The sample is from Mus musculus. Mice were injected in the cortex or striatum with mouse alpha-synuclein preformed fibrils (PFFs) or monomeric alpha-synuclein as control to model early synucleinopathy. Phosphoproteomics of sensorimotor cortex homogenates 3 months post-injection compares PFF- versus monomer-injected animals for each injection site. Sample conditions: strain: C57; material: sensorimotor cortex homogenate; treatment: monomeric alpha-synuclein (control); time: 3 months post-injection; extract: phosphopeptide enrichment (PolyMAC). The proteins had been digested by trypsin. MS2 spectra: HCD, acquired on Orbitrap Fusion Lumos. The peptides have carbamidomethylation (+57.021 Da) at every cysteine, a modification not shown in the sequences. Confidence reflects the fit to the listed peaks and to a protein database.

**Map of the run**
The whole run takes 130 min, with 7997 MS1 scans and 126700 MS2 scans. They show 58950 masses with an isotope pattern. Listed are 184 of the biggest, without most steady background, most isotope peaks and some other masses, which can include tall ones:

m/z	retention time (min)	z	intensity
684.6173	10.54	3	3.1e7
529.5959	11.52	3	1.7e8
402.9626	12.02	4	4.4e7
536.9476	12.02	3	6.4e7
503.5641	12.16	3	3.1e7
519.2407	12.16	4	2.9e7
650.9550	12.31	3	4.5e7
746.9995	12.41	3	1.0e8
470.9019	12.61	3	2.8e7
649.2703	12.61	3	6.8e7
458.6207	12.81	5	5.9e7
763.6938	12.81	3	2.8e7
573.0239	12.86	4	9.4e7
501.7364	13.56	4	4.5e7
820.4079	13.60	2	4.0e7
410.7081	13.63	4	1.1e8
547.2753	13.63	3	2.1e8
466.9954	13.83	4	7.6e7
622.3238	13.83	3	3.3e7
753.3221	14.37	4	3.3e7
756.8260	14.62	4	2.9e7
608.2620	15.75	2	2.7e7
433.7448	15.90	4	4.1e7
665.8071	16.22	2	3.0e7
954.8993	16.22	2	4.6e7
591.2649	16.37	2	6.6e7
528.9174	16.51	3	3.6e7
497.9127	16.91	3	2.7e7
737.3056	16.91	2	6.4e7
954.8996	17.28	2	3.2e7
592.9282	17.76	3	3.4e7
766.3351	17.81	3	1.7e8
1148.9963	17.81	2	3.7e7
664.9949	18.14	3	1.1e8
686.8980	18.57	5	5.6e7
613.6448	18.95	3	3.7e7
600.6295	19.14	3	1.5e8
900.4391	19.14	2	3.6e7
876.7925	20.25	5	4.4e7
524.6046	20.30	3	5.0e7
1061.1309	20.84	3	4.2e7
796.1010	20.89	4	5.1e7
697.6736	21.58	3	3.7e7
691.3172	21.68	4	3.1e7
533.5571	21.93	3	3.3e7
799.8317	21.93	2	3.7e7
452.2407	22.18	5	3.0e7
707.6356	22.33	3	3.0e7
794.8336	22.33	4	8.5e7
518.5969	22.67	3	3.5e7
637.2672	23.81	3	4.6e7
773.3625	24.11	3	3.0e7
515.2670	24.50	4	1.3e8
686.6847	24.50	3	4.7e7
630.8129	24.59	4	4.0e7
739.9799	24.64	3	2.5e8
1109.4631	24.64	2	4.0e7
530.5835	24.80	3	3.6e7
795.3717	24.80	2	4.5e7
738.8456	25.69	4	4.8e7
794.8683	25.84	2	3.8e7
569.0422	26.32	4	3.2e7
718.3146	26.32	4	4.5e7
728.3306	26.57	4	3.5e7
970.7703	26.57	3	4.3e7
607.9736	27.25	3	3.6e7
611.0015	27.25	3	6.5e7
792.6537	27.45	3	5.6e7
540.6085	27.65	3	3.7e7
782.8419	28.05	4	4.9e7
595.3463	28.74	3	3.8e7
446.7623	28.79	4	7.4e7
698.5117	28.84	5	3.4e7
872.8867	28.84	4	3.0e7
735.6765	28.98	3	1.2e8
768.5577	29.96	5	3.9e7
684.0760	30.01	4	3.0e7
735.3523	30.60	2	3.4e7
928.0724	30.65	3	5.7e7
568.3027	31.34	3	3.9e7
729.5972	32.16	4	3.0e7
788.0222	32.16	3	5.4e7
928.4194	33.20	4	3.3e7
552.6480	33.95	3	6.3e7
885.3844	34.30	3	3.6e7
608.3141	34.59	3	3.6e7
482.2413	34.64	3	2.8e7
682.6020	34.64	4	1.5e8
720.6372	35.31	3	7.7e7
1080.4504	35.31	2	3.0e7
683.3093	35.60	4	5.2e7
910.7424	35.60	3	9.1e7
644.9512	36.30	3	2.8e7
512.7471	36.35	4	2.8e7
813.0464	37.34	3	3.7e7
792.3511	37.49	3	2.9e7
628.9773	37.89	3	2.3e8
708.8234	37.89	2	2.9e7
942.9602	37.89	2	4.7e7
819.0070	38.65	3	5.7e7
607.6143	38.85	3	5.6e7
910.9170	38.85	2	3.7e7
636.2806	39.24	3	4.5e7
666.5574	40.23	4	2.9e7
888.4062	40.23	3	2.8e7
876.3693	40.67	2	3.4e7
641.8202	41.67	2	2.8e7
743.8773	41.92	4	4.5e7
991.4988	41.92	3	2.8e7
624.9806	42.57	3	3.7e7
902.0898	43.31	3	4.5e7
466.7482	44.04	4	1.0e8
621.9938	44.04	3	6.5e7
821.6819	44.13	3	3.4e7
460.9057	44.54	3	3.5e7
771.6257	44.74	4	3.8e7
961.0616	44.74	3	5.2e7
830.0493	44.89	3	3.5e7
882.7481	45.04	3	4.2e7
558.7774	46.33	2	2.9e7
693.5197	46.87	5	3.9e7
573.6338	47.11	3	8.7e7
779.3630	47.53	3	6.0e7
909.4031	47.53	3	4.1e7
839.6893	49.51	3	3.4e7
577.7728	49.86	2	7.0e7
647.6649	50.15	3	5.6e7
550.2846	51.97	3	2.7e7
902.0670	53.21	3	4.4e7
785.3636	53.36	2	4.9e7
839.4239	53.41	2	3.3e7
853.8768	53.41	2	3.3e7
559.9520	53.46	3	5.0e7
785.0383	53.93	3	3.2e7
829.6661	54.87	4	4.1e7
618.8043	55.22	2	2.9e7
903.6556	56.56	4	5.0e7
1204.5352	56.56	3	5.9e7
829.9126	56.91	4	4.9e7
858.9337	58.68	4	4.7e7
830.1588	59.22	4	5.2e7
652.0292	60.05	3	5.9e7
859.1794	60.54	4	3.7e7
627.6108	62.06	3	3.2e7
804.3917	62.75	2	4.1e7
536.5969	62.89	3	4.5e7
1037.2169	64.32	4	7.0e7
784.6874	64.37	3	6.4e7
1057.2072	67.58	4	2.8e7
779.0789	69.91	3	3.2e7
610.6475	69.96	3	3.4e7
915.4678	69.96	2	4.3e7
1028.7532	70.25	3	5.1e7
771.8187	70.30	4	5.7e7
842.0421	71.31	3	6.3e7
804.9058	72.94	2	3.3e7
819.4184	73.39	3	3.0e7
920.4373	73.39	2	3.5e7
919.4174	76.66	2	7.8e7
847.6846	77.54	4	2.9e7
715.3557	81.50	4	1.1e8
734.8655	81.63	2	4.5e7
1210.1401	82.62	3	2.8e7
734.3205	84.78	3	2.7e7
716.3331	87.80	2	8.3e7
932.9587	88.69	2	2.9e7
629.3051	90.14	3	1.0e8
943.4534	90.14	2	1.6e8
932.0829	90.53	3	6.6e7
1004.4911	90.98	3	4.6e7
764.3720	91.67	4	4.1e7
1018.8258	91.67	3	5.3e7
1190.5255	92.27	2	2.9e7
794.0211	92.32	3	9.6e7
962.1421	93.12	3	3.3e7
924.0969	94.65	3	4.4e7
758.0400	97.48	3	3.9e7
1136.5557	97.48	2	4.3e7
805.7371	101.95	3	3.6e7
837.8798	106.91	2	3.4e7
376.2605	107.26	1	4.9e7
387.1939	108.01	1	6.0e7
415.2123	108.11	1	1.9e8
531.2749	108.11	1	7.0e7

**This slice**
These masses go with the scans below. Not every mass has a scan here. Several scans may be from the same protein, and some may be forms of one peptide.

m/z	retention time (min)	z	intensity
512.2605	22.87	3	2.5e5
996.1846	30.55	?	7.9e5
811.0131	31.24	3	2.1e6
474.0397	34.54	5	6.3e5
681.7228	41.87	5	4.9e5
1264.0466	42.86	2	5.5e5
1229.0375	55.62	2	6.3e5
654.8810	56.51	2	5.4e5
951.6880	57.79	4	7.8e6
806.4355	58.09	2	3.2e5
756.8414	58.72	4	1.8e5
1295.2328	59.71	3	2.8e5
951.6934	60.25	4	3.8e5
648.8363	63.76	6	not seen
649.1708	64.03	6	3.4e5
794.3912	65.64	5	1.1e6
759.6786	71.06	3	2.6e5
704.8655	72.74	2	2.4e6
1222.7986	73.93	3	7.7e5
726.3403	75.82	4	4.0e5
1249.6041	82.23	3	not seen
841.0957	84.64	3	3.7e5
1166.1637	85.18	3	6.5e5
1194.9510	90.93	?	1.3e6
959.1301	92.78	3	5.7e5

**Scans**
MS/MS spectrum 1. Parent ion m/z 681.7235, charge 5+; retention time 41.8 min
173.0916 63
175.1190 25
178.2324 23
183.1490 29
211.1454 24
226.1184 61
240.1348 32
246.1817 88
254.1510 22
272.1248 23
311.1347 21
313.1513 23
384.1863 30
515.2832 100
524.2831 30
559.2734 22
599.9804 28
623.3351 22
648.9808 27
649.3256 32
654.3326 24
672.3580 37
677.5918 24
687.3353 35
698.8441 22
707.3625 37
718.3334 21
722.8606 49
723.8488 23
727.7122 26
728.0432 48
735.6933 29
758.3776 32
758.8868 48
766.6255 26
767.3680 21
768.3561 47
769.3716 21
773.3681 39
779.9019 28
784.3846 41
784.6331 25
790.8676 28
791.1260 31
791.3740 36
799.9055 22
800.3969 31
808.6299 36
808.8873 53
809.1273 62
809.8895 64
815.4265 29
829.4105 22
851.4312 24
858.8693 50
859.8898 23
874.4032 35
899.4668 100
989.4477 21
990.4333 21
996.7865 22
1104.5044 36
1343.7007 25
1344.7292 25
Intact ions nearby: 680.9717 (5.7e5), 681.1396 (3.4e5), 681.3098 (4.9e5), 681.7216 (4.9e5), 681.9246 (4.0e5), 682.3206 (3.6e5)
Peak labels:
ion	m/z
b2+	173.0916
b3-H2O+	226.1184
y2+	246.1817
int(AAE)	272.1248
y5+	515.2832
b12++	654.3326
b15-H2O++	799.9055
b15-NH3++	800.3969
y16-H3PO4++	809.8895
y9-H3PO4+	829.4105
y16++	858.8693
y10-H3PO4+	989.4477
Best hit: ATAAEVLKHQEETAHAPGQPLHCSTGS[Phospho]PGDVK via the M+1 peak 35%; alternatively ATAAEVLKHQEETAHAPGQPLHCS[Phospho]TGSPGDVK via the M+1 peak 15%; alternatively ATAAEVLKHQEETAHAPGQPLHCST[Phospho]GSPGDVK via the M+1 peak 10%
The peaks do not settle the modification site.

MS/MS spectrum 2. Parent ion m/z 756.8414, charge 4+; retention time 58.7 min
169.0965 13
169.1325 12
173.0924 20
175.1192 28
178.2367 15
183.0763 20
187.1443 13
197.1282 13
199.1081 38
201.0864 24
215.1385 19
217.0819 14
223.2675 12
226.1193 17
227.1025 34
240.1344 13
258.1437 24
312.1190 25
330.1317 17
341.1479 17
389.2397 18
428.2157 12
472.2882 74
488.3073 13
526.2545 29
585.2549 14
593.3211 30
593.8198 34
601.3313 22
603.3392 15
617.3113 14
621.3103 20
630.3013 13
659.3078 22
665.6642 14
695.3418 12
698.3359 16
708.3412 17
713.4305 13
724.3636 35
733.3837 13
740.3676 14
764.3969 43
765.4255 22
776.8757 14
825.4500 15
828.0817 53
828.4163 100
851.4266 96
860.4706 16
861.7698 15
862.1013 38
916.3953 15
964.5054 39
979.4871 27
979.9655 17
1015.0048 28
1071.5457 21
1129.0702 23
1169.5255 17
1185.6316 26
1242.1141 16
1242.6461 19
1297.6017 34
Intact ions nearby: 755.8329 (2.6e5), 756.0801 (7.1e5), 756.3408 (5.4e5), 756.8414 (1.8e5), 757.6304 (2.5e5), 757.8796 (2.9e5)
Peak labels:
ion	m/z
y1+	175.1192
b3-H2O+	240.1344
b3+	258.1437
y4+	472.2882
y5+	601.3313
y6+	764.3969
y7+	851.4266
y8+	964.5054
Best hit: GVTSNTS[Phospho]DSESSSKGQEDAILSYEPVTR 15%; alternatively GVTSNTSDS[Phospho]ESSSKGQEDAILSYEPVTR 15%; alternatively GVTSNTSDSES[Phospho]SSKGQEDAILSYEPVTR 15%; alternatively GVTSNTSDSESS[Phospho]SKGQEDAILSYEPVTR 15%
The peaks do not settle the modification site.

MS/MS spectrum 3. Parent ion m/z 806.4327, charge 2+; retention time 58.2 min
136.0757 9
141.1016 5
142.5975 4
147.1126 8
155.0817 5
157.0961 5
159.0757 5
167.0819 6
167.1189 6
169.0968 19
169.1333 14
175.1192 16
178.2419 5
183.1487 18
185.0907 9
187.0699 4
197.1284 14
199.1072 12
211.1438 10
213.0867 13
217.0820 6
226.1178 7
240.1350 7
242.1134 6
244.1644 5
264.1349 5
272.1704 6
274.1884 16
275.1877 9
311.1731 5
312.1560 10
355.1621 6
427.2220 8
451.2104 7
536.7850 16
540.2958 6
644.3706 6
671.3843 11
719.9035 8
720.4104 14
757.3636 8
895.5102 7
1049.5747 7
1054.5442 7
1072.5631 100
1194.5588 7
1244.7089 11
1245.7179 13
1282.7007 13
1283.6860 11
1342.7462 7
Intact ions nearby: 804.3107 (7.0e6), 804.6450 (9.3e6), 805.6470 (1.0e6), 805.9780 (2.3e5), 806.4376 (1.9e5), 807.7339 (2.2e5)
Peak labels:
ion	m/z
y1+	175.1192
b2-H2O+	197.1284
y2+	272.1704
b3-H2O+	312.1560
b4+	427.2220
y10++	536.7850
b5+	540.2958
y6+	644.3706
y10-H2O+	1054.5442
y10+	1072.5631
y12+	1282.7007
Best hit: LTDPIPTTETSIAPR 90%

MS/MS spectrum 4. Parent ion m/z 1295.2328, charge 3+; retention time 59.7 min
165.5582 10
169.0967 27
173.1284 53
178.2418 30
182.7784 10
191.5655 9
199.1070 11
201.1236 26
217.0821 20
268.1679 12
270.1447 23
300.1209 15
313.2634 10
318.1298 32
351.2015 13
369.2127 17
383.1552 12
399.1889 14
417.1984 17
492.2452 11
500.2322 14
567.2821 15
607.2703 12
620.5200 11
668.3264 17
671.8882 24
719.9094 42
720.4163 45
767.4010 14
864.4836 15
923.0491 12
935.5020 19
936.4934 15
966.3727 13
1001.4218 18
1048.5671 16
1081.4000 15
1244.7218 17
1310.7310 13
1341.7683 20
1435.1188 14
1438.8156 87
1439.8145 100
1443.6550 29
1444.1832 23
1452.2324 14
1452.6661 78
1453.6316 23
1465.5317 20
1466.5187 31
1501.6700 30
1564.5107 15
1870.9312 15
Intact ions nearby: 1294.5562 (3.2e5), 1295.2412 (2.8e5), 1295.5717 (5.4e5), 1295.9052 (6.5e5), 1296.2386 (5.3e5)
Peak labels:
ion	m/z
a2+	173.1284
b2+	201.1236
int(PAV)	268.1679
b3-H2O+	270.1447
b4-H2O+	399.1889
b4+	417.1984
b5-H3PO4+	500.2322
b7-H3PO4+	668.3264
y13++	719.9094
y13++ isotope	720.4163
y6+	767.4010
y7+	864.4836
y8+	935.5020
y11+	1244.7218
y12+	1341.7683
y13+	1438.8156
y13+ isotope	1439.8145
y27-NH3++	1501.6700
Best hit: TVSET[Phospho]PAVPPVS[Phospho]EDEDDDDDATPPPVIAPRPEHTK 40%; alternatively TVSET[Phospho]PAVPPVSEDEDDDDDAT[Phospho]PPPVIAPRPEHTK 15%; alternatively TVS[Phospho]ETPAVPPVS[Phospho]EDEDDDDDATPPPVIAPRPEHTK 15%; alternatively TVSETPAVPPVS[Phospho]EDEDDDDDAT[Phospho]PPPVIAPRPEHTK 10%
The peaks do not settle the modification site.

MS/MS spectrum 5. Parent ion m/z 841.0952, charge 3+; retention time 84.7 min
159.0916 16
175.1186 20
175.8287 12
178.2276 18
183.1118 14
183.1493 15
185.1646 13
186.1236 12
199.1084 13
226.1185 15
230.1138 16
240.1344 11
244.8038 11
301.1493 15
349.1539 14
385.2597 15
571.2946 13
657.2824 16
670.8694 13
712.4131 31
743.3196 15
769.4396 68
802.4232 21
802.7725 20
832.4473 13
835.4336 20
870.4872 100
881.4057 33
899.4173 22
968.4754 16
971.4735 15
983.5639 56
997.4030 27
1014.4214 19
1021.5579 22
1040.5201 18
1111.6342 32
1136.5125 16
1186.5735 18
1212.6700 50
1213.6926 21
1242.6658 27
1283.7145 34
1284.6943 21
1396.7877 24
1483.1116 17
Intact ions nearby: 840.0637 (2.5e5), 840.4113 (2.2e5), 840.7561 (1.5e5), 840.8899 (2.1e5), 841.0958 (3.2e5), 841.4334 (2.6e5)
Peak labels:
ion	m/z
y1+	175.1186
b2+	186.1236
int(TQ)	230.1138
b3+	301.1493
y3+	385.2597
b7-H3PO4+	657.2824
y6+	712.4131
y7+	769.4396
parent-NH3+++	835.4336
y8+	870.4872
b9-H3PO4+	899.4173
y9+	983.5639
b9+	997.4030
y10+	1111.6342
y11+	1212.6700
y12+	1283.7145
y13+	1396.7877
Best hit: KGDS[Phospho]SAEELKLATQLTGPVMPIR 55%; alternatively KGDSS[Phospho]AEELKLATQLTGPVMPIR 40%
The peaks do not settle the modification site.

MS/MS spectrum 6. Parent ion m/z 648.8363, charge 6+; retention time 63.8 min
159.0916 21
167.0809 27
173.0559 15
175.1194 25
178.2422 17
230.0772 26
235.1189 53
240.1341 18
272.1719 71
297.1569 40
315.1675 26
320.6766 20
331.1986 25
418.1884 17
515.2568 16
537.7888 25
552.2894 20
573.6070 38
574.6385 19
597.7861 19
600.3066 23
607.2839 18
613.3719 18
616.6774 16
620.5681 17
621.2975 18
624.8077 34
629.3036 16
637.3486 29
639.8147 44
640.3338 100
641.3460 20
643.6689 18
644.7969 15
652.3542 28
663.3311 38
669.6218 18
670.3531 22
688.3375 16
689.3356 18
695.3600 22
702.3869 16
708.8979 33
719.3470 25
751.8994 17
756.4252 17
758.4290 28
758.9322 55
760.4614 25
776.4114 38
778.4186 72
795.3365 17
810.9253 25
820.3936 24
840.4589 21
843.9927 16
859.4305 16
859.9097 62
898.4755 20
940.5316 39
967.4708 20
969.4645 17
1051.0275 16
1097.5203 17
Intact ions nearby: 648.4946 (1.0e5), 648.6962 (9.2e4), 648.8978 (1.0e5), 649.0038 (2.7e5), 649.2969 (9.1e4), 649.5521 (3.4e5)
Peak labels:
ion	m/z
b2+	173.0559
y1+	175.1194
b3+	230.0772
y6++	320.6766
y10++	537.7888
b13++	629.3036
y15++	778.4186
y8+	840.4589
Best hit: GDGLVAPRPGS[Phospho]VAHPPHVIPNSPPSTPVPHSLPPSPSR 55%; alternatively GDGLVAPRPGSVAHPPHVIPNS[Phospho]PPSTPVPHSLPPSPSR 5%
The peaks do not settle the modification site.

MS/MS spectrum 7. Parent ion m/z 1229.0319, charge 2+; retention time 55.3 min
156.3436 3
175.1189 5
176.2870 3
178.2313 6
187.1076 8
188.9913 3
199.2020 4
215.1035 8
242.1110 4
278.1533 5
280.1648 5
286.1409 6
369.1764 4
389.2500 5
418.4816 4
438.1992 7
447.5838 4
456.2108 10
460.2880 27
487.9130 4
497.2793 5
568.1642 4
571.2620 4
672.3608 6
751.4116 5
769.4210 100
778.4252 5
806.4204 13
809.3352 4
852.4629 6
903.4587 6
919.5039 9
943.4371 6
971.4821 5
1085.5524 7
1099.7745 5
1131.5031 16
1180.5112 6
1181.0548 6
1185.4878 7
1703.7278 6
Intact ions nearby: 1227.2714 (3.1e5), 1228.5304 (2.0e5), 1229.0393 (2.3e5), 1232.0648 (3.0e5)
Peak labels:
ion	m/z
y1+	175.1189
a2+	187.1076
b2+	215.1035
b3+	286.1409
b4-H2O+	369.1764
y3+	389.2500
b5-H2O+	456.2108
y4+	460.2880
b6+	571.2620
y6+	672.3608
y7-H2O+	751.4116
y7+	769.4210
y8-H3PO4+	852.4629
y17-H3PO4++	943.4371
Best hit: DVATSPIS[Phospho]PTENNTT[Phospho]PPDALTR 30%; alternatively DVATS[Phospho]PIS[Phospho]PTENNTTPPDALTR 15%; alternatively DVATS[Phospho]PISPTENNTT[Phospho]PPDALTR 15%; alternatively DVATSPIS[Phospho]PT[Phospho]ENNTTPPDALTR 5%
The peaks do not settle the modification site.

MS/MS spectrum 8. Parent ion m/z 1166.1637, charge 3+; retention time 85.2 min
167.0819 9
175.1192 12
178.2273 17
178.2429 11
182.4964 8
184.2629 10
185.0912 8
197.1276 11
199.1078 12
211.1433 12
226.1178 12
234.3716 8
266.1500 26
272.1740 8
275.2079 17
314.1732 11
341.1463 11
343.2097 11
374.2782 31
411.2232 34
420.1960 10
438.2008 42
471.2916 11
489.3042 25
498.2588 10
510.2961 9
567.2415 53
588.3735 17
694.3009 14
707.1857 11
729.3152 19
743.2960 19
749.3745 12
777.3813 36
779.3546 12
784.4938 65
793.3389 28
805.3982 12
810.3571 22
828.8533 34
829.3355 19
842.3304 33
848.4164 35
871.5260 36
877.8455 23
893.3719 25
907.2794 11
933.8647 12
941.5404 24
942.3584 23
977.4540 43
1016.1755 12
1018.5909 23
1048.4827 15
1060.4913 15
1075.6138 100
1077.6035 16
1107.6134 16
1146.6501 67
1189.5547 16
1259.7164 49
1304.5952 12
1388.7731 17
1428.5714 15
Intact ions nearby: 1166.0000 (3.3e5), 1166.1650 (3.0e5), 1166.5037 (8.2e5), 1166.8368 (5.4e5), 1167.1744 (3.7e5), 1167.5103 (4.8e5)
Peak labels:
ion	m/z
int(PAG)	226.1178
int(APP)	266.1500
y2+	275.2079
int(LAE)	314.1732
int(PAGD)	341.1463
y3+	374.2782
int(EPLA)	411.2232
int(PPAGD)	438.2008
y4-H2O+	471.2916
y4+	489.3042
int(PVVDV)	510.2961
int(PPAGDE)	567.2415
y5+	588.3735
y7+	784.4938
y8+	871.5260
y18-H3PO4++	977.4540
y9+	1018.5909
y10+	1075.6138
y11+	1146.6501
y13+	1388.7731
Best hit: SAPPAGDEPLAET[Phospho]ES[Phospho]ES[Phospho]EAELAGFSPVVDVKK 35%; alternatively S[Phospho]APPAGDEPLAETES[Phospho]ES[Phospho]EAELAGFSPVVDVKK 35%; alternatively S[Phospho]APPAGDEPLAET[Phospho]ESES[Phospho]EAELAGFSPVVDVKK 5%; alternatively S[Phospho]APPAGDEPLAET[Phospho]ES[Phospho]ESEAELAGFSPVVDVKK 5%
The peaks do not settle the modification site.

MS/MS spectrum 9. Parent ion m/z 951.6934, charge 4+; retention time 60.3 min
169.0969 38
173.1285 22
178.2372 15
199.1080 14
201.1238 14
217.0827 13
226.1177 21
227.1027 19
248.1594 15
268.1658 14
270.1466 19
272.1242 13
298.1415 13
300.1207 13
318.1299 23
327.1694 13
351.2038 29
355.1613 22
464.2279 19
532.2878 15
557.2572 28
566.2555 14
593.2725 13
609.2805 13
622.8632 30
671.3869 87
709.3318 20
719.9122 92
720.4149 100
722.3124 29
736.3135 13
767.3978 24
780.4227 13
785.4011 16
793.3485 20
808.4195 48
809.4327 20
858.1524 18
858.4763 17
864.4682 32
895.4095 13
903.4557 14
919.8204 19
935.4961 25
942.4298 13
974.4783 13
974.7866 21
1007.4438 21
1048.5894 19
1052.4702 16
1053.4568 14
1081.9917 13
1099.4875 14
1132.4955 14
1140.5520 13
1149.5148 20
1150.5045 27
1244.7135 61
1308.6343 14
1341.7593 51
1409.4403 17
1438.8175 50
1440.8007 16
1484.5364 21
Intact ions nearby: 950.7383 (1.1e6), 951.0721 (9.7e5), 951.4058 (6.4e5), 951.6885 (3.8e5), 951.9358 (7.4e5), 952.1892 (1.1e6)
Peak labels:
ion	m/z
a2+	173.1285
b2+	201.1238
y2+	248.1594
int(PAV)	268.1658
b3-H2O+	270.1466
int(SET-H2O)	300.1207
int(SET)	318.1299
y11++	622.8632
y12++	671.3869
y13++	719.9122
y13++ isotope	720.4149
b8-H2O+	767.3978
b8+	785.4011
y7+	864.4682
y8+	935.4961
y9+	1048.5894
y21-NH3++	1149.5148
y11+	1244.7135
y12+	1341.7593
y13+	1438.8175
Best hit: TVSETPAVPPVS[Phospho]EDEDDDDDATPPPVIAPRPEHTK 35%; alternatively TVSETPAVPPVSEDEDDDDDAT[Phospho]PPPVIAPRPEHTK 20%; alternatively TVSET[Phospho]PAVPPVSEDEDDDDDATPPPVIAPRPEHTK 20%; alternatively TVS[Phospho]ETPAVPPVSEDEDDDDDATPPPVIAPRPEHTK 15%
The peaks do not settle the modification site.

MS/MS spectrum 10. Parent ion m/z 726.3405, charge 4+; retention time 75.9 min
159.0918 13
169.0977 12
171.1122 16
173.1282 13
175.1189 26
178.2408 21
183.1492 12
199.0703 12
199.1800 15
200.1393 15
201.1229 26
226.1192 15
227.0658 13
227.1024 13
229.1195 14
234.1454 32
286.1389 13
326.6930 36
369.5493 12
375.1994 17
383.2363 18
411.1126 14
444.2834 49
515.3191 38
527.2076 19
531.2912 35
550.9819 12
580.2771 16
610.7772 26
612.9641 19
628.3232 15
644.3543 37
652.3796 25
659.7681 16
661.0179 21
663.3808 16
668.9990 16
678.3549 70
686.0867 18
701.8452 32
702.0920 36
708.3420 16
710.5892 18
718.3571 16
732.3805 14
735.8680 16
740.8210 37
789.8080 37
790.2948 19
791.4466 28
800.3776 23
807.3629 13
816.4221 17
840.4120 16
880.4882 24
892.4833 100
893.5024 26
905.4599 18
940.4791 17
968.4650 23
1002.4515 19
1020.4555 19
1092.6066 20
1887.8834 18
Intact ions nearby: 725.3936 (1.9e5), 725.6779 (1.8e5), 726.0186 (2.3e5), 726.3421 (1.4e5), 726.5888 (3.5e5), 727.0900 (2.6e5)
Peak labels:
ion	m/z
y2+	234.1454
y6++	326.6930
y7++	383.2363
y4+	444.2834
y5+	515.3191
b11-H3PO4++	610.7772
y16+++	612.9641
y6+	652.3796
b11++	659.7681
y18+++	668.9990
parent-H3PO4++++	701.8452
parent-H3PO4++++ isotope	702.0920
b13-H3PO4++	740.8210
b13++	789.8080
b7-H3PO4+	800.3776
y8+	880.4882
b9-H3PO4+	968.4650
b18-H3PO4++	1020.4555
Best hit: LM[Oxidation]GQRES[Phospho]PAHDMEPFSIDLHAPLSK 90%

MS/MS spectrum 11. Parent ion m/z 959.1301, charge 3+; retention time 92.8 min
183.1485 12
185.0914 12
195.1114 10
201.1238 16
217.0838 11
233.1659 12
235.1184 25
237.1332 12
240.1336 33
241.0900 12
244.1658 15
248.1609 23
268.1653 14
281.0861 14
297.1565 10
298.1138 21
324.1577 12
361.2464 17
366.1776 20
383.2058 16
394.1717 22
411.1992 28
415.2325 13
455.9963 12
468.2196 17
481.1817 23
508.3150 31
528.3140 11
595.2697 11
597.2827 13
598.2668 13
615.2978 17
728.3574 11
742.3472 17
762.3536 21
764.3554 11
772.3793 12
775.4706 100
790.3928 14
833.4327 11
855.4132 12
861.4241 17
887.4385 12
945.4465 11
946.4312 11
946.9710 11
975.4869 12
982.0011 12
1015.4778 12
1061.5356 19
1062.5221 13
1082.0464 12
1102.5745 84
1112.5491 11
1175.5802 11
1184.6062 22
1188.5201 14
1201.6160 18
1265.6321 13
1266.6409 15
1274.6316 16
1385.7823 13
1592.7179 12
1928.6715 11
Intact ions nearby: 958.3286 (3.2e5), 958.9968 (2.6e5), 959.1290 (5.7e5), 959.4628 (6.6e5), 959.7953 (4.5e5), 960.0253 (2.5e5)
Peak labels:
ion	m/z
b3-H3PO4+	241.0900
y2+	248.1609
int(PGI)	268.1653
b4-H3PO4+	298.1138
y3+	361.2464
b5-H3PO4+	411.1992
int(PGIF)	415.2325
b6-H3PO4+	468.2196
y4+	508.3150
int(PDDPGI)	595.2697
b7-H3PO4+	615.2978
y7+	775.4706
y19++	982.0011
y21++	1082.0464
y10+	1102.5745
y23-NH3++	1175.5802
y11-NH3+	1184.6062
b26-H3PO4++	1265.6321
Best hit: GNS[Phospho]GLGFSIAGGIDNPHVPDDPGIFITK 90%

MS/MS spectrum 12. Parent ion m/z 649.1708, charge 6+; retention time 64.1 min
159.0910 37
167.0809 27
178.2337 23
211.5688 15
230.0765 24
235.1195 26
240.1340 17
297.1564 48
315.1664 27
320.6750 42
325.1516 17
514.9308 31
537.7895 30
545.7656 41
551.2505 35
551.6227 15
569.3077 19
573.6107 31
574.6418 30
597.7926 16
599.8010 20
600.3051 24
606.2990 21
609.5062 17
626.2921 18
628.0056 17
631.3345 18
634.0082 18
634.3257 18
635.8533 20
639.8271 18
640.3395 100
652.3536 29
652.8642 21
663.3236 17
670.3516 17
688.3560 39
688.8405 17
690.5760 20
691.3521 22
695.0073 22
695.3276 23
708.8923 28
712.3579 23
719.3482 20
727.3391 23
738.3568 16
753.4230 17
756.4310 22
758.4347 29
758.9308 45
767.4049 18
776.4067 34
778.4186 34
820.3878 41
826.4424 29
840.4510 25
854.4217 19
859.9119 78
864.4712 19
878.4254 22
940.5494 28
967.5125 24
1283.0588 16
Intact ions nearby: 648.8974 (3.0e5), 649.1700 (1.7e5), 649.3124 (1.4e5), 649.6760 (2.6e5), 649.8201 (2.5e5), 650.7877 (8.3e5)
Peak labels:
ion	m/z
b3+	230.0765
y6++	320.6750
b4-H2O+	325.1516
y10++	537.7895
y16+++	551.6227
y12++	635.8533
y6+	640.3395
b14-H2O++	688.8405
y7+	753.4230
y22+++	767.4049
y15++	778.4186
y8+	840.4510
b17-H2O++	854.4217
Best hit: GDGLVAPRPGS[Phospho]VAHPPHVIPNSPPSTPVPHSLPPSPSR via the M+2 peak 40%; alternatively GDGLVAPRPGSVAHPPHVIPNS[Phospho]PPSTPVPHSLPPSPSR via the M+2 peak 15%
The peaks do not settle the modification site.

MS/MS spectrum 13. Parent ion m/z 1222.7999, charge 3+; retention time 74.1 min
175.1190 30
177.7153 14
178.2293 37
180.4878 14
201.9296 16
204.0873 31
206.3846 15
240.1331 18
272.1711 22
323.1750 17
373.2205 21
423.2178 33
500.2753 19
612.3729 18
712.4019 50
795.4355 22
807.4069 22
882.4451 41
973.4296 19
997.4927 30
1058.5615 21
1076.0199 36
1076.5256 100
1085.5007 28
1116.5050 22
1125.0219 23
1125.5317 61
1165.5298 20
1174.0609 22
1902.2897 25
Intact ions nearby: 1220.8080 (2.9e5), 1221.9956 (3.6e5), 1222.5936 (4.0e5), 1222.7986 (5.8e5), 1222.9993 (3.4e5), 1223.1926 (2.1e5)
Peak labels: -
Best hit: no confident match

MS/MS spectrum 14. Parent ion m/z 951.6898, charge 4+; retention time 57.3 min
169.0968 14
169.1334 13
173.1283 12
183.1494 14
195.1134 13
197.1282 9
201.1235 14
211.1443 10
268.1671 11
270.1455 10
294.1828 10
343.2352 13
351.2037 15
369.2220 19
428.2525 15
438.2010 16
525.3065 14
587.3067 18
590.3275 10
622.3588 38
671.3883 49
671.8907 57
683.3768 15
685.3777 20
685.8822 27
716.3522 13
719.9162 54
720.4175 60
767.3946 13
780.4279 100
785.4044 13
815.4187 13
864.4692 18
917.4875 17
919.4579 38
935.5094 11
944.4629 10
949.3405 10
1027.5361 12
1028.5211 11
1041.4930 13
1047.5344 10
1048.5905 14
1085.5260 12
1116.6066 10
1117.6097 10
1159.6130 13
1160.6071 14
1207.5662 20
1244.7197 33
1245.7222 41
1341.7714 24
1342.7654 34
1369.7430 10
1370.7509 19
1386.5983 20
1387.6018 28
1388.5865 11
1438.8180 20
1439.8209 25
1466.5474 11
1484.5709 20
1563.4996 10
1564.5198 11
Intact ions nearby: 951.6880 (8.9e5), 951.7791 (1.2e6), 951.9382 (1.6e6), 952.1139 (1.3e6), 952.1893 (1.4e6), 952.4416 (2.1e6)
Peak labels:
ion	m/z
a2+	173.1283
b2+	201.1235
int(PAV)	268.1671
b3-H2O+	270.1455
int(VPP)	294.1828
y12++	671.3883
y12++ isotope	671.8907
y13++	719.9162
y13++ isotope	720.4175
b8-H2O+	767.3946
b8+	785.4044
y7+	864.4692
y8-H2O+	917.4875
y8+	935.5094
y9+	1048.5905
y11+	1244.7197
y11+ isotope	1245.7222
y12+	1341.7714
y12+ isotope	1342.7654
y13+	1438.8180
y13+ isotope	1439.8209
Best hit: TVSETPAVPPVS[Phospho]EDEDDDDDATPPPVIAPRPEHTK 35%; alternatively TVSET[Phospho]PAVPPVSEDEDDDDDATPPPVIAPRPEHTK 10%; alternatively TVS[Phospho]ETPAVPPVSEDEDDDDDATPPPVIAPRPEHTK 5%; alternatively TVSETPAVPPVSEDEDDDDDAT[Phospho]PPPVIAPRPEHTK 5%
The peaks do not settle the modification site.

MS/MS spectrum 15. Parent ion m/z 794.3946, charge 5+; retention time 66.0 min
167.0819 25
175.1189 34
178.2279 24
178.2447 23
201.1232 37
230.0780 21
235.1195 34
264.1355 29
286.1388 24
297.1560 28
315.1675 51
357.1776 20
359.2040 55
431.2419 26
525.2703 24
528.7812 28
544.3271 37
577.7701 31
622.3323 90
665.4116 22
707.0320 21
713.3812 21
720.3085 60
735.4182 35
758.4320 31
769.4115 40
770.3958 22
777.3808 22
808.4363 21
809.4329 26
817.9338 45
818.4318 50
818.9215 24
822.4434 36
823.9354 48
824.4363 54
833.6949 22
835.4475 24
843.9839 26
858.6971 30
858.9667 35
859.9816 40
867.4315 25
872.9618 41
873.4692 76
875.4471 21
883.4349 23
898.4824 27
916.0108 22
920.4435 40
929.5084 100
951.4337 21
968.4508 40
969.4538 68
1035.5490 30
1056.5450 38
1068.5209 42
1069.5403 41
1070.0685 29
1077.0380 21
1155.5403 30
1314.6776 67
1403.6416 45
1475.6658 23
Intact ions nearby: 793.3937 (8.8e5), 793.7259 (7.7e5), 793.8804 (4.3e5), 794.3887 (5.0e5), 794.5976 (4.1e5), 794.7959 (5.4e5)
Peak labels:
ion	m/z
y1+	175.1189
b3+	230.0780
int(DGL)	286.1388
int(GSVA)	315.1675
y3+	359.2040
int(PPHV)	431.2419
y10-H3PO4++	528.7812
int(PPHVI)	544.3271
y10++	577.7701
y6-H3PO4+	622.3323
y6+	720.3085
y7-H3PO4+	735.4182
y15-H3PO4++	769.4115
y16-H3PO4++	817.9338
y16-H3PO4++ isotope	818.4318
y8-H3PO4+	822.4434
b18++	872.9618
b18++ isotope	873.4692
b19++	929.5084
b14+	1314.6776
Best hit: GDGLVAPRPGSVAHPPHVIPNS[Phospho]PPSTPVPHSLPPS[Phospho]PSR 85%

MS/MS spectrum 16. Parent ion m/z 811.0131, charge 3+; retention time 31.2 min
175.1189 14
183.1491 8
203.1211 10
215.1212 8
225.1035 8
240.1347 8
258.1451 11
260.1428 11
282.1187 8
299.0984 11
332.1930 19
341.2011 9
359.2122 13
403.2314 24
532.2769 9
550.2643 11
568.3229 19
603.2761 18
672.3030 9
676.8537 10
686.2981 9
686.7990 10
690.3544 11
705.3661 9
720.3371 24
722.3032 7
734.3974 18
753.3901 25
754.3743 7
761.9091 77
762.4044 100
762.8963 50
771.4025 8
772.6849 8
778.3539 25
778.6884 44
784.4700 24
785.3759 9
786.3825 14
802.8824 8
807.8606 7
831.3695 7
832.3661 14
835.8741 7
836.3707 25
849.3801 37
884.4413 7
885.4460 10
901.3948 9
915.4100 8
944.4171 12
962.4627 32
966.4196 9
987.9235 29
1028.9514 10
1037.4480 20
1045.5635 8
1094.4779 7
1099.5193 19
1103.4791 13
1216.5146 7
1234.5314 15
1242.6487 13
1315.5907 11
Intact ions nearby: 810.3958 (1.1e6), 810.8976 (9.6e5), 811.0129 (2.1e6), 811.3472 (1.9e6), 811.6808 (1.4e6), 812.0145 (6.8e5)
Peak labels:
ion	m/z
y2-NH3+	258.1451
b2+	260.1428
y3+	332.1930
b3-H2O+	341.2011
b3+	359.2122
y4+	403.2314
y5+	532.2769
y10++	550.2643
b13-H3PO4++	686.2981
b13-H3PO4++ isotope	686.7990
y7+	720.3371
parent-H3PO4+++	778.3539
parent-H3PO4+++ isotope	778.6884
y15-H3PO4++	807.8606
y8-H2O+	831.3695
b16-H3PO4++	835.8741
y16-H3PO4++	836.3707
y8+	849.3801
b17-H3PO4++	901.3948
y18-H3PO4++	944.4171
y9+	962.4627
y19-H3PO4++	987.9235
y20-H3PO4++	1037.4480
y10+	1099.5193
b12-H3PO4+	1234.5314
y12+	1315.5907
Best hit: KMVSSEGS[Phospho]TESEHLEGMEAGQK 60%; alternatively KMVSSEGST[Phospho]ESEHLEGMEAGQK 30%; alternatively KMVSSEGSTES[Phospho]EHLEGMEAGQK 5%
The peaks do not settle the modification site.

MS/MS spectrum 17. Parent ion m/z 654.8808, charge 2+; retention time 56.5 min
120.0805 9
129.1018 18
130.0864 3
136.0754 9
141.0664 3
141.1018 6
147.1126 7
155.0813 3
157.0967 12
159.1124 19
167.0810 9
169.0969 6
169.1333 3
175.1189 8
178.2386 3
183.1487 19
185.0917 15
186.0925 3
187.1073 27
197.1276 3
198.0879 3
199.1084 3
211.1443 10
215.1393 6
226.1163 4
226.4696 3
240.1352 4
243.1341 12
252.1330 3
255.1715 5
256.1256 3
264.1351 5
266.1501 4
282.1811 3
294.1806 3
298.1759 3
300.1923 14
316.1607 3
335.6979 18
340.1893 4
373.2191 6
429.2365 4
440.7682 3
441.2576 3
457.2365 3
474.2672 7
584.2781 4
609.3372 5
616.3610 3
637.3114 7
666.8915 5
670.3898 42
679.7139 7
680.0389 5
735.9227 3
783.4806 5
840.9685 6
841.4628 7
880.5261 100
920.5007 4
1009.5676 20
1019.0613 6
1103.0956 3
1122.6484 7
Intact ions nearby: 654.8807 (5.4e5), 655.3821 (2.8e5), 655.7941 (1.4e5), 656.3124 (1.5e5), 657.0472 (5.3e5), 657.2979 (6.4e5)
Peak labels:
ion	m/z
a2+	159.1124
b2-H2O+	169.0969
int(PV-CO)	169.1333
y1+	175.1189
int(PL-CO)	183.1487
b2+	187.1073
int(PV)	197.1276
int(TP)	199.1084
int(PL)	211.1443
int(IE-CO)	215.1393
int(IE)	243.1341
b3-H2O+	282.1811
int(PVT)	298.1759
b3+	300.1923
y6++	335.6979
int(IEP)	340.1893
y3+	373.2191
b4+	429.2365
y8++	440.7682
y4-NH3+	457.2365
y4+	474.2672
y6+	670.3898
y8+	880.5261
y9+	1009.5676
y10+	1122.6484
Best hit: SVIEPLPVTPTR 99%

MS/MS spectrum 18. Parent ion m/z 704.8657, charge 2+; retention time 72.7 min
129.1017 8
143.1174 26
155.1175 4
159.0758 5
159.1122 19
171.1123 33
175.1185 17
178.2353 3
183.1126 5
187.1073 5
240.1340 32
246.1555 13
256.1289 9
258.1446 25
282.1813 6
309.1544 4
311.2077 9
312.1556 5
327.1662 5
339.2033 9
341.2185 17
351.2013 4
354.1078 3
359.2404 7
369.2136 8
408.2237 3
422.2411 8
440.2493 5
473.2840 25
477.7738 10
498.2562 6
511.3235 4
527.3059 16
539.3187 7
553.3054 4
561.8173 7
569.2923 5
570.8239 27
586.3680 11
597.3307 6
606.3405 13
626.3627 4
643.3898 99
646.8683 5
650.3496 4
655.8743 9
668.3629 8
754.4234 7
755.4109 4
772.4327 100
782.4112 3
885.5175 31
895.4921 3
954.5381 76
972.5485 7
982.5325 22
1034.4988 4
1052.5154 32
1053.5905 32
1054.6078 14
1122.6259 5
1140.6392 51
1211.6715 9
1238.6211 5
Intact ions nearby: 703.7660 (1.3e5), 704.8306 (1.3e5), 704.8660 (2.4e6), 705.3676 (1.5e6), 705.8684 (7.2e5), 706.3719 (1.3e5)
Peak labels:
ion	m/z
a2+	143.1174
int(AS)	159.0758
int(SV-CO)	159.1122
b2+	171.1123
y1+	175.1185
int(SV)	187.1073
b3-H2O+	240.1340
y2+	246.1555
b3+	258.1446
b4-H2O+	339.2033
int(LNL)	341.2185
int(SVS[Phospho])	354.1078
y3+	359.2404
y4+	473.2840
y9-H3PO4++	477.7738
y10-H3PO4++	527.3059
b6-H3PO4+	539.3187
y11-H3PO4++	570.8239
y5+	586.3680
y12-H3PO4++	606.3405
y6-NH3+	626.3627
y6+	643.3898
parent-H3PO4++	655.8743
b7-H3PO4+	668.3629
y7-H2O+	754.4234
y7-NH3+	755.4109
y7+	772.4327
y8+	885.5175
y9-H3PO4+	954.5381
y9-H2O+	1034.4988
y9+	1052.5154
y11-H3PO4+	1140.6392
y12-H3PO4+	1211.6715
y11+	1238.6211
Best hit: VASVS[Phospho]LEGLNLAR 99%

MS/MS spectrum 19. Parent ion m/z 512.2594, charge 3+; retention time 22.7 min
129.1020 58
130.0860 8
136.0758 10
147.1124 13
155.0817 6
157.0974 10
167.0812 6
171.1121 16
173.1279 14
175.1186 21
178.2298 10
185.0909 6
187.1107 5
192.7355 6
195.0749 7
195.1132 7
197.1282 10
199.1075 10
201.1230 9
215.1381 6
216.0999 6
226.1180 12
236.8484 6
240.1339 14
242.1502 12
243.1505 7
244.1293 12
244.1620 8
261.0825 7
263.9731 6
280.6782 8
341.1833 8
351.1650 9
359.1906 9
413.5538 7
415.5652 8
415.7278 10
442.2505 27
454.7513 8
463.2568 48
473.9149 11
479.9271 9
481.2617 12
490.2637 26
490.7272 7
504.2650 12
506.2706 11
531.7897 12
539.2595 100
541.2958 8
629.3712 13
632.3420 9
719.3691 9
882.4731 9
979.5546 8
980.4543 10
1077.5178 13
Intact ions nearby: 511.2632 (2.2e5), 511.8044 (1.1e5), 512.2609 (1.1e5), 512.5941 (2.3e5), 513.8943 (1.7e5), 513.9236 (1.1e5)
Peak labels:
ion	m/z
a2+	129.1020
b2+	157.0974
y1+	175.1186
b3-H2O+	226.1180
b3+	244.1293
int(GSLT)	359.1906
y9-H3PO4++	490.2637
y8++	490.7272
y9++	539.2595
y5+	629.3712
y8-H3PO4+	882.4731
y8+	980.4543
y9+	1077.5178
Best hit: VGSLTPPSS[Phospho]PKTQR 75%; alternatively VGSLTPPS[Phospho]SPKTQR 10%
The peaks do not settle the modification site.

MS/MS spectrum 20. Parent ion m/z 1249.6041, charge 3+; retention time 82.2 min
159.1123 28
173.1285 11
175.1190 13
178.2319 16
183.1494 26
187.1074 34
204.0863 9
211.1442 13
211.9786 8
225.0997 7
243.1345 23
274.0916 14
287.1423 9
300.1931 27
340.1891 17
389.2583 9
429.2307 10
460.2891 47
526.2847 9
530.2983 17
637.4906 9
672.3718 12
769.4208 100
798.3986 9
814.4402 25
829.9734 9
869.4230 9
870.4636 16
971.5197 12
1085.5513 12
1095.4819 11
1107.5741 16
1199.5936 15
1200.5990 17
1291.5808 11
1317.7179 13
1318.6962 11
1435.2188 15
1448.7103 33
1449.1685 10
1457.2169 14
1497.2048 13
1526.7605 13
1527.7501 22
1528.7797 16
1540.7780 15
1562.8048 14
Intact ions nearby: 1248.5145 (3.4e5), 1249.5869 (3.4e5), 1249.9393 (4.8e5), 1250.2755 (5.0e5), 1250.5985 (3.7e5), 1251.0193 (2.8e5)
Peak labels:
ion	m/z
a2+	159.1123
y1+	175.1190
int(PL-CO)	183.1494
b2+	187.1074
int(PL)	211.1442
int(IE)	243.1345
b3+	300.1931
int(IEP)	340.1891
y3+	389.2583
b4+	429.2307
y4+	460.2891
b5+	526.2847
y6+	672.3718
y7+	769.4208
y15-H3PO4++	798.3986
b16-H3PO4++	829.9734
y8+	870.4636
y9+	971.5197
y10+	1085.5513
y11+	1199.5936
y11+ isotope	1200.5990
y27-H3PO4++	1457.2169
y27-H2O++	1497.2048
y14+	1526.7605
Best hit: SVIEPLPVT[Phospho]PTRDVATSPIS[Phospho]PTENNTTPPDALTR 30%; alternatively SVIEPLPVTPTRDVATS[Phospho]PIS[Phospho]PTENNTTPPDALTR 25%; alternatively SVIEPLPVT[Phospho]PTRDVATS[Phospho]PISPTENNTTPPDALTR 15%; alternatively SVIEPLPVTPTRDVAT[Phospho]SPIS[Phospho]PTENNTTPPDALTR 5%
The peaks do not settle the modification site.

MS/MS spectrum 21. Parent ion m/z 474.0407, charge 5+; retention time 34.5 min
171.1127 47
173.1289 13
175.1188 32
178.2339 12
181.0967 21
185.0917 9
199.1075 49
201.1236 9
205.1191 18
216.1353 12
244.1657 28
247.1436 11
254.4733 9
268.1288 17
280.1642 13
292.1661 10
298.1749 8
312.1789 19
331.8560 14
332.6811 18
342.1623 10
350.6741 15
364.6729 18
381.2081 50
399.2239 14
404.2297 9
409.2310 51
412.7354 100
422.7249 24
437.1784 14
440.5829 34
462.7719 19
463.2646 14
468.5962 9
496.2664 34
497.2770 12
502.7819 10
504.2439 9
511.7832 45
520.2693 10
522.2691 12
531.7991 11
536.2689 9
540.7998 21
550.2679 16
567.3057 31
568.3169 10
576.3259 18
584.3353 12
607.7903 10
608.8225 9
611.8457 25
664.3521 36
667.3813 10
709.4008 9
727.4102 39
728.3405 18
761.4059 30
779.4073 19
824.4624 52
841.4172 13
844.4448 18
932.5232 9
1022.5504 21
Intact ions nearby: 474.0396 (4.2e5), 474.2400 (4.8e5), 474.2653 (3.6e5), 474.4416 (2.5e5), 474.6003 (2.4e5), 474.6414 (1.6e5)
Peak labels:
ion	m/z
y1+	175.1188
y3++	205.1191
y7+++	254.4733
b2+	292.1661
y2+	312.1789
y6++	332.6811
b6++	364.6729
y7++	381.2081
y3+	409.2310
y8-H3PO4++	422.7249
int(PDSH)	437.1784
y4+	496.2664
b4+	504.2439
b9++	520.2693
y5-NH3+	550.2679
y5+	567.3057
y11++	607.7903
y6+	664.3521
b6+	728.3405
y7+	761.4059
b7+	841.4172
y8-H3PO4+	844.4448
Best hit: KYPDSHLPTLGSKT[Phospho]PPASPHR 98%

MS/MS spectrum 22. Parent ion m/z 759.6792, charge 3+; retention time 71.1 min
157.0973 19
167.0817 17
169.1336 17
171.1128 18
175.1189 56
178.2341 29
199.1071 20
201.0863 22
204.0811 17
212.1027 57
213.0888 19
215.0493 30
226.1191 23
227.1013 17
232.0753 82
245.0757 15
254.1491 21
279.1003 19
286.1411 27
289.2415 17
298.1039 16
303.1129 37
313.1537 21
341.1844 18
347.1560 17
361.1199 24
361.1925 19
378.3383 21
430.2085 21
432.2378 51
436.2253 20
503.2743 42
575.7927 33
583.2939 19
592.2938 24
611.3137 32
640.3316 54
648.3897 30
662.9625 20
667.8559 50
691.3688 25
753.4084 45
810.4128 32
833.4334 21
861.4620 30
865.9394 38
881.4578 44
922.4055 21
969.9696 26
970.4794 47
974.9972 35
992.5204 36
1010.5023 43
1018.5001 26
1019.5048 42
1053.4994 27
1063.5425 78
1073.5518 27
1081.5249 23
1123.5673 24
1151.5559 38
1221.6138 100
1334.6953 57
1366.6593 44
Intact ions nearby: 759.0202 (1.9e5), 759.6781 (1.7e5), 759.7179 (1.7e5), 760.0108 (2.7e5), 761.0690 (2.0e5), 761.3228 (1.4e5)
Peak labels:
ion	m/z
int(GI)	171.1128
y1+	175.1189
int(AE)	201.0863
a2+	204.0811
b2+	232.0753
int(DGI)	286.1411
b3+	303.1129
int(CAE)	361.1199
y2+	361.1925
y3+	432.2378
y4+	503.2743
y10-H3PO4++	575.7927
y11-H3PO4++	611.3137
y5+	640.3316
y12-H3PO4++	667.8559
y6+	753.4084
y15-H3PO4++	810.4128
y7+	881.4578
y8-H2O+	992.5204
y8+	1010.5023
y9-H2O+	1063.5425
y11-H3PO4+	1221.6138
y12-H3PO4+	1334.6953
Best hit: ACAEQDGILAS[Phospho]AEQLHAAWR 99%

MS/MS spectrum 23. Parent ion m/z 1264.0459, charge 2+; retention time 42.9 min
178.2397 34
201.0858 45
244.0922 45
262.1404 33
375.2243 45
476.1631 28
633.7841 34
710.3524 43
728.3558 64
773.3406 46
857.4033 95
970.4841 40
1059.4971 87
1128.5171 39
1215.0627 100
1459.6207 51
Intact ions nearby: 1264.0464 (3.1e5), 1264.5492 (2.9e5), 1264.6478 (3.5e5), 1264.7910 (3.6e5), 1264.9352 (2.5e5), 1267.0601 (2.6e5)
Peak labels:
ion	m/z
b3+	244.0922
y2+	262.1404
y3+	375.2243
b8-H2O+	710.3524
b8+	728.3558
b9+	857.4033
b10+	970.4841
y9+	1059.4971
y10-H3PO4+	1128.5171
parent-H3PO4++	1215.0627
y13-H3PO4+	1459.6207
Best hit: GDAAGDKLELSEDS[Phospho]PNSEQELDK 85%

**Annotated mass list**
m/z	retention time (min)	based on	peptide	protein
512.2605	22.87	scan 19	VGSLTPPSS[Phospho]PKTQR (site uncertain)	Aak1
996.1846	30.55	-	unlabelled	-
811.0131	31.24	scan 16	KMVSSEGS[Phospho]TESEHLEGMEAGQK (site uncertain)	Ppfia2
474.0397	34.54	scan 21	KYPDSHLPTLGSKT[Phospho]PPASPHR	Skt
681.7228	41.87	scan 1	ATAAEVLKHQEETAHAPGQPLHCSTGS[Phospho]PGDVK via the M+1 peak (only a guess)	Skt, if the peptide is right
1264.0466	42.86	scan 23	GDAAGDKLELSEDS[Phospho]PNSEQELDK	Skt
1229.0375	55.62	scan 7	DVATSPIS[Phospho]PTENNTT[Phospho]PPDALTR (only a guess)	Pak1, if the peptide is right
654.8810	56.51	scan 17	SVIEPLPVTPTR	Pak1
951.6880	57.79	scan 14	TVSETPAVPPVS[Phospho]EDEDDDDDATPPPVIAPRPEHTK (only a guess)	a variant or close relative of Pak1, if the peptide is right
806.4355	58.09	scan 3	LTDPIPTTETSIAPR	Aak1
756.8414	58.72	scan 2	GVTSNTS[Phospho]DSESSSKGQEDAILSYEPVTR (only a guess)	Dlg3, if the peptide is right
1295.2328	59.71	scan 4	TVSET[Phospho]PAVPPVS[Phospho]EDEDDDDDATPPPVIAPRPEHTK (only a guess)	a variant or close relative of Pak1, if the peptide is right
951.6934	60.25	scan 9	TVSETPAVPPVS[Phospho]EDEDDDDDATPPPVIAPRPEHTK (site uncertain)	a variant or close relative of Pak1
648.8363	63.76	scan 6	GDGLVAPRPGS[Phospho]VAHPPHVIPNSPPSTPVPHSLPPSPSR (uncertain)	Skt, if the peptide is right
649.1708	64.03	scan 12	GDGLVAPRPGS[Phospho]VAHPPHVIPNSPPSTPVPHSLPPSPSR via the M+2 peak (only a guess)	Skt, if the peptide is right
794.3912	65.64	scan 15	GDGLVAPRPGSVAHPPHVIPNS[Phospho]PPSTPVPHSLPPS[Phospho]PSR	Skt
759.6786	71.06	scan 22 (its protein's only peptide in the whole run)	ACAEQDGILAS[Phospho]AEQLHAAWR	Hapln4 (rests on one peptide)
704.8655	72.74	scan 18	VASVS[Phospho]LEGLNLAR	Ppfia2
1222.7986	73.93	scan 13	unlabelled	-
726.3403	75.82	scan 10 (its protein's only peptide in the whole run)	LM[Oxidation]GQRES[Phospho]PAHDMEPFSIDLHAPLSK	Tmem175 (rests on one peptide)
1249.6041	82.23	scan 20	SVIEPLPVT[Phospho]PTRDVATSPIS[Phospho]PTENNTTPPDALTR (only a guess)	Pak1, if the peptide is right
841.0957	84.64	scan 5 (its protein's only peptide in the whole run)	KGDS[Phospho]SAEELKLATQLTGPVMPIR (site uncertain)	Rpl13 (rests on one peptide)
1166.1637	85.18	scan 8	SAPPAGDEPLAET[Phospho]ES[Phospho]ES[Phospho]EAELAGFSPVVDVKK (site uncertain)	Retreg2
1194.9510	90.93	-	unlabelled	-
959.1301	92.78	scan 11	GNS[Phospho]GLGFSIAGGIDNPHVPDDPGIFITK	Dlg3

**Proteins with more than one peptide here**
- Scans 3 and 19: 2 peptides of AP2-associated protein kinase 1 (Aak1, Q3UHJ0). These scans cover residues 353-367 and 614-627 of its 959 residues.
- Scans 9 and 17: 2 peptides of Serine/threonine-protein kinase PAK 1 (Pak1, O88643) or of its close relatives. Scans 4, 7, 14 and 20 may belong here too.
- Scans 15, 21 and 23: 3 peptides of Sickle tail protein (Skt, A2AQ25). These scans cover residues 292-329, 457-477 and 1022-1044 of its 1946 residues. Scans 1, 6 and 12 may belong here too.
- Scans 16 and 18: 2 peptides of Liprin-alpha-2 (Ppfia2, Q8BSS9). These scans cover residues 229-250 and 685-697 of its 1257 residues.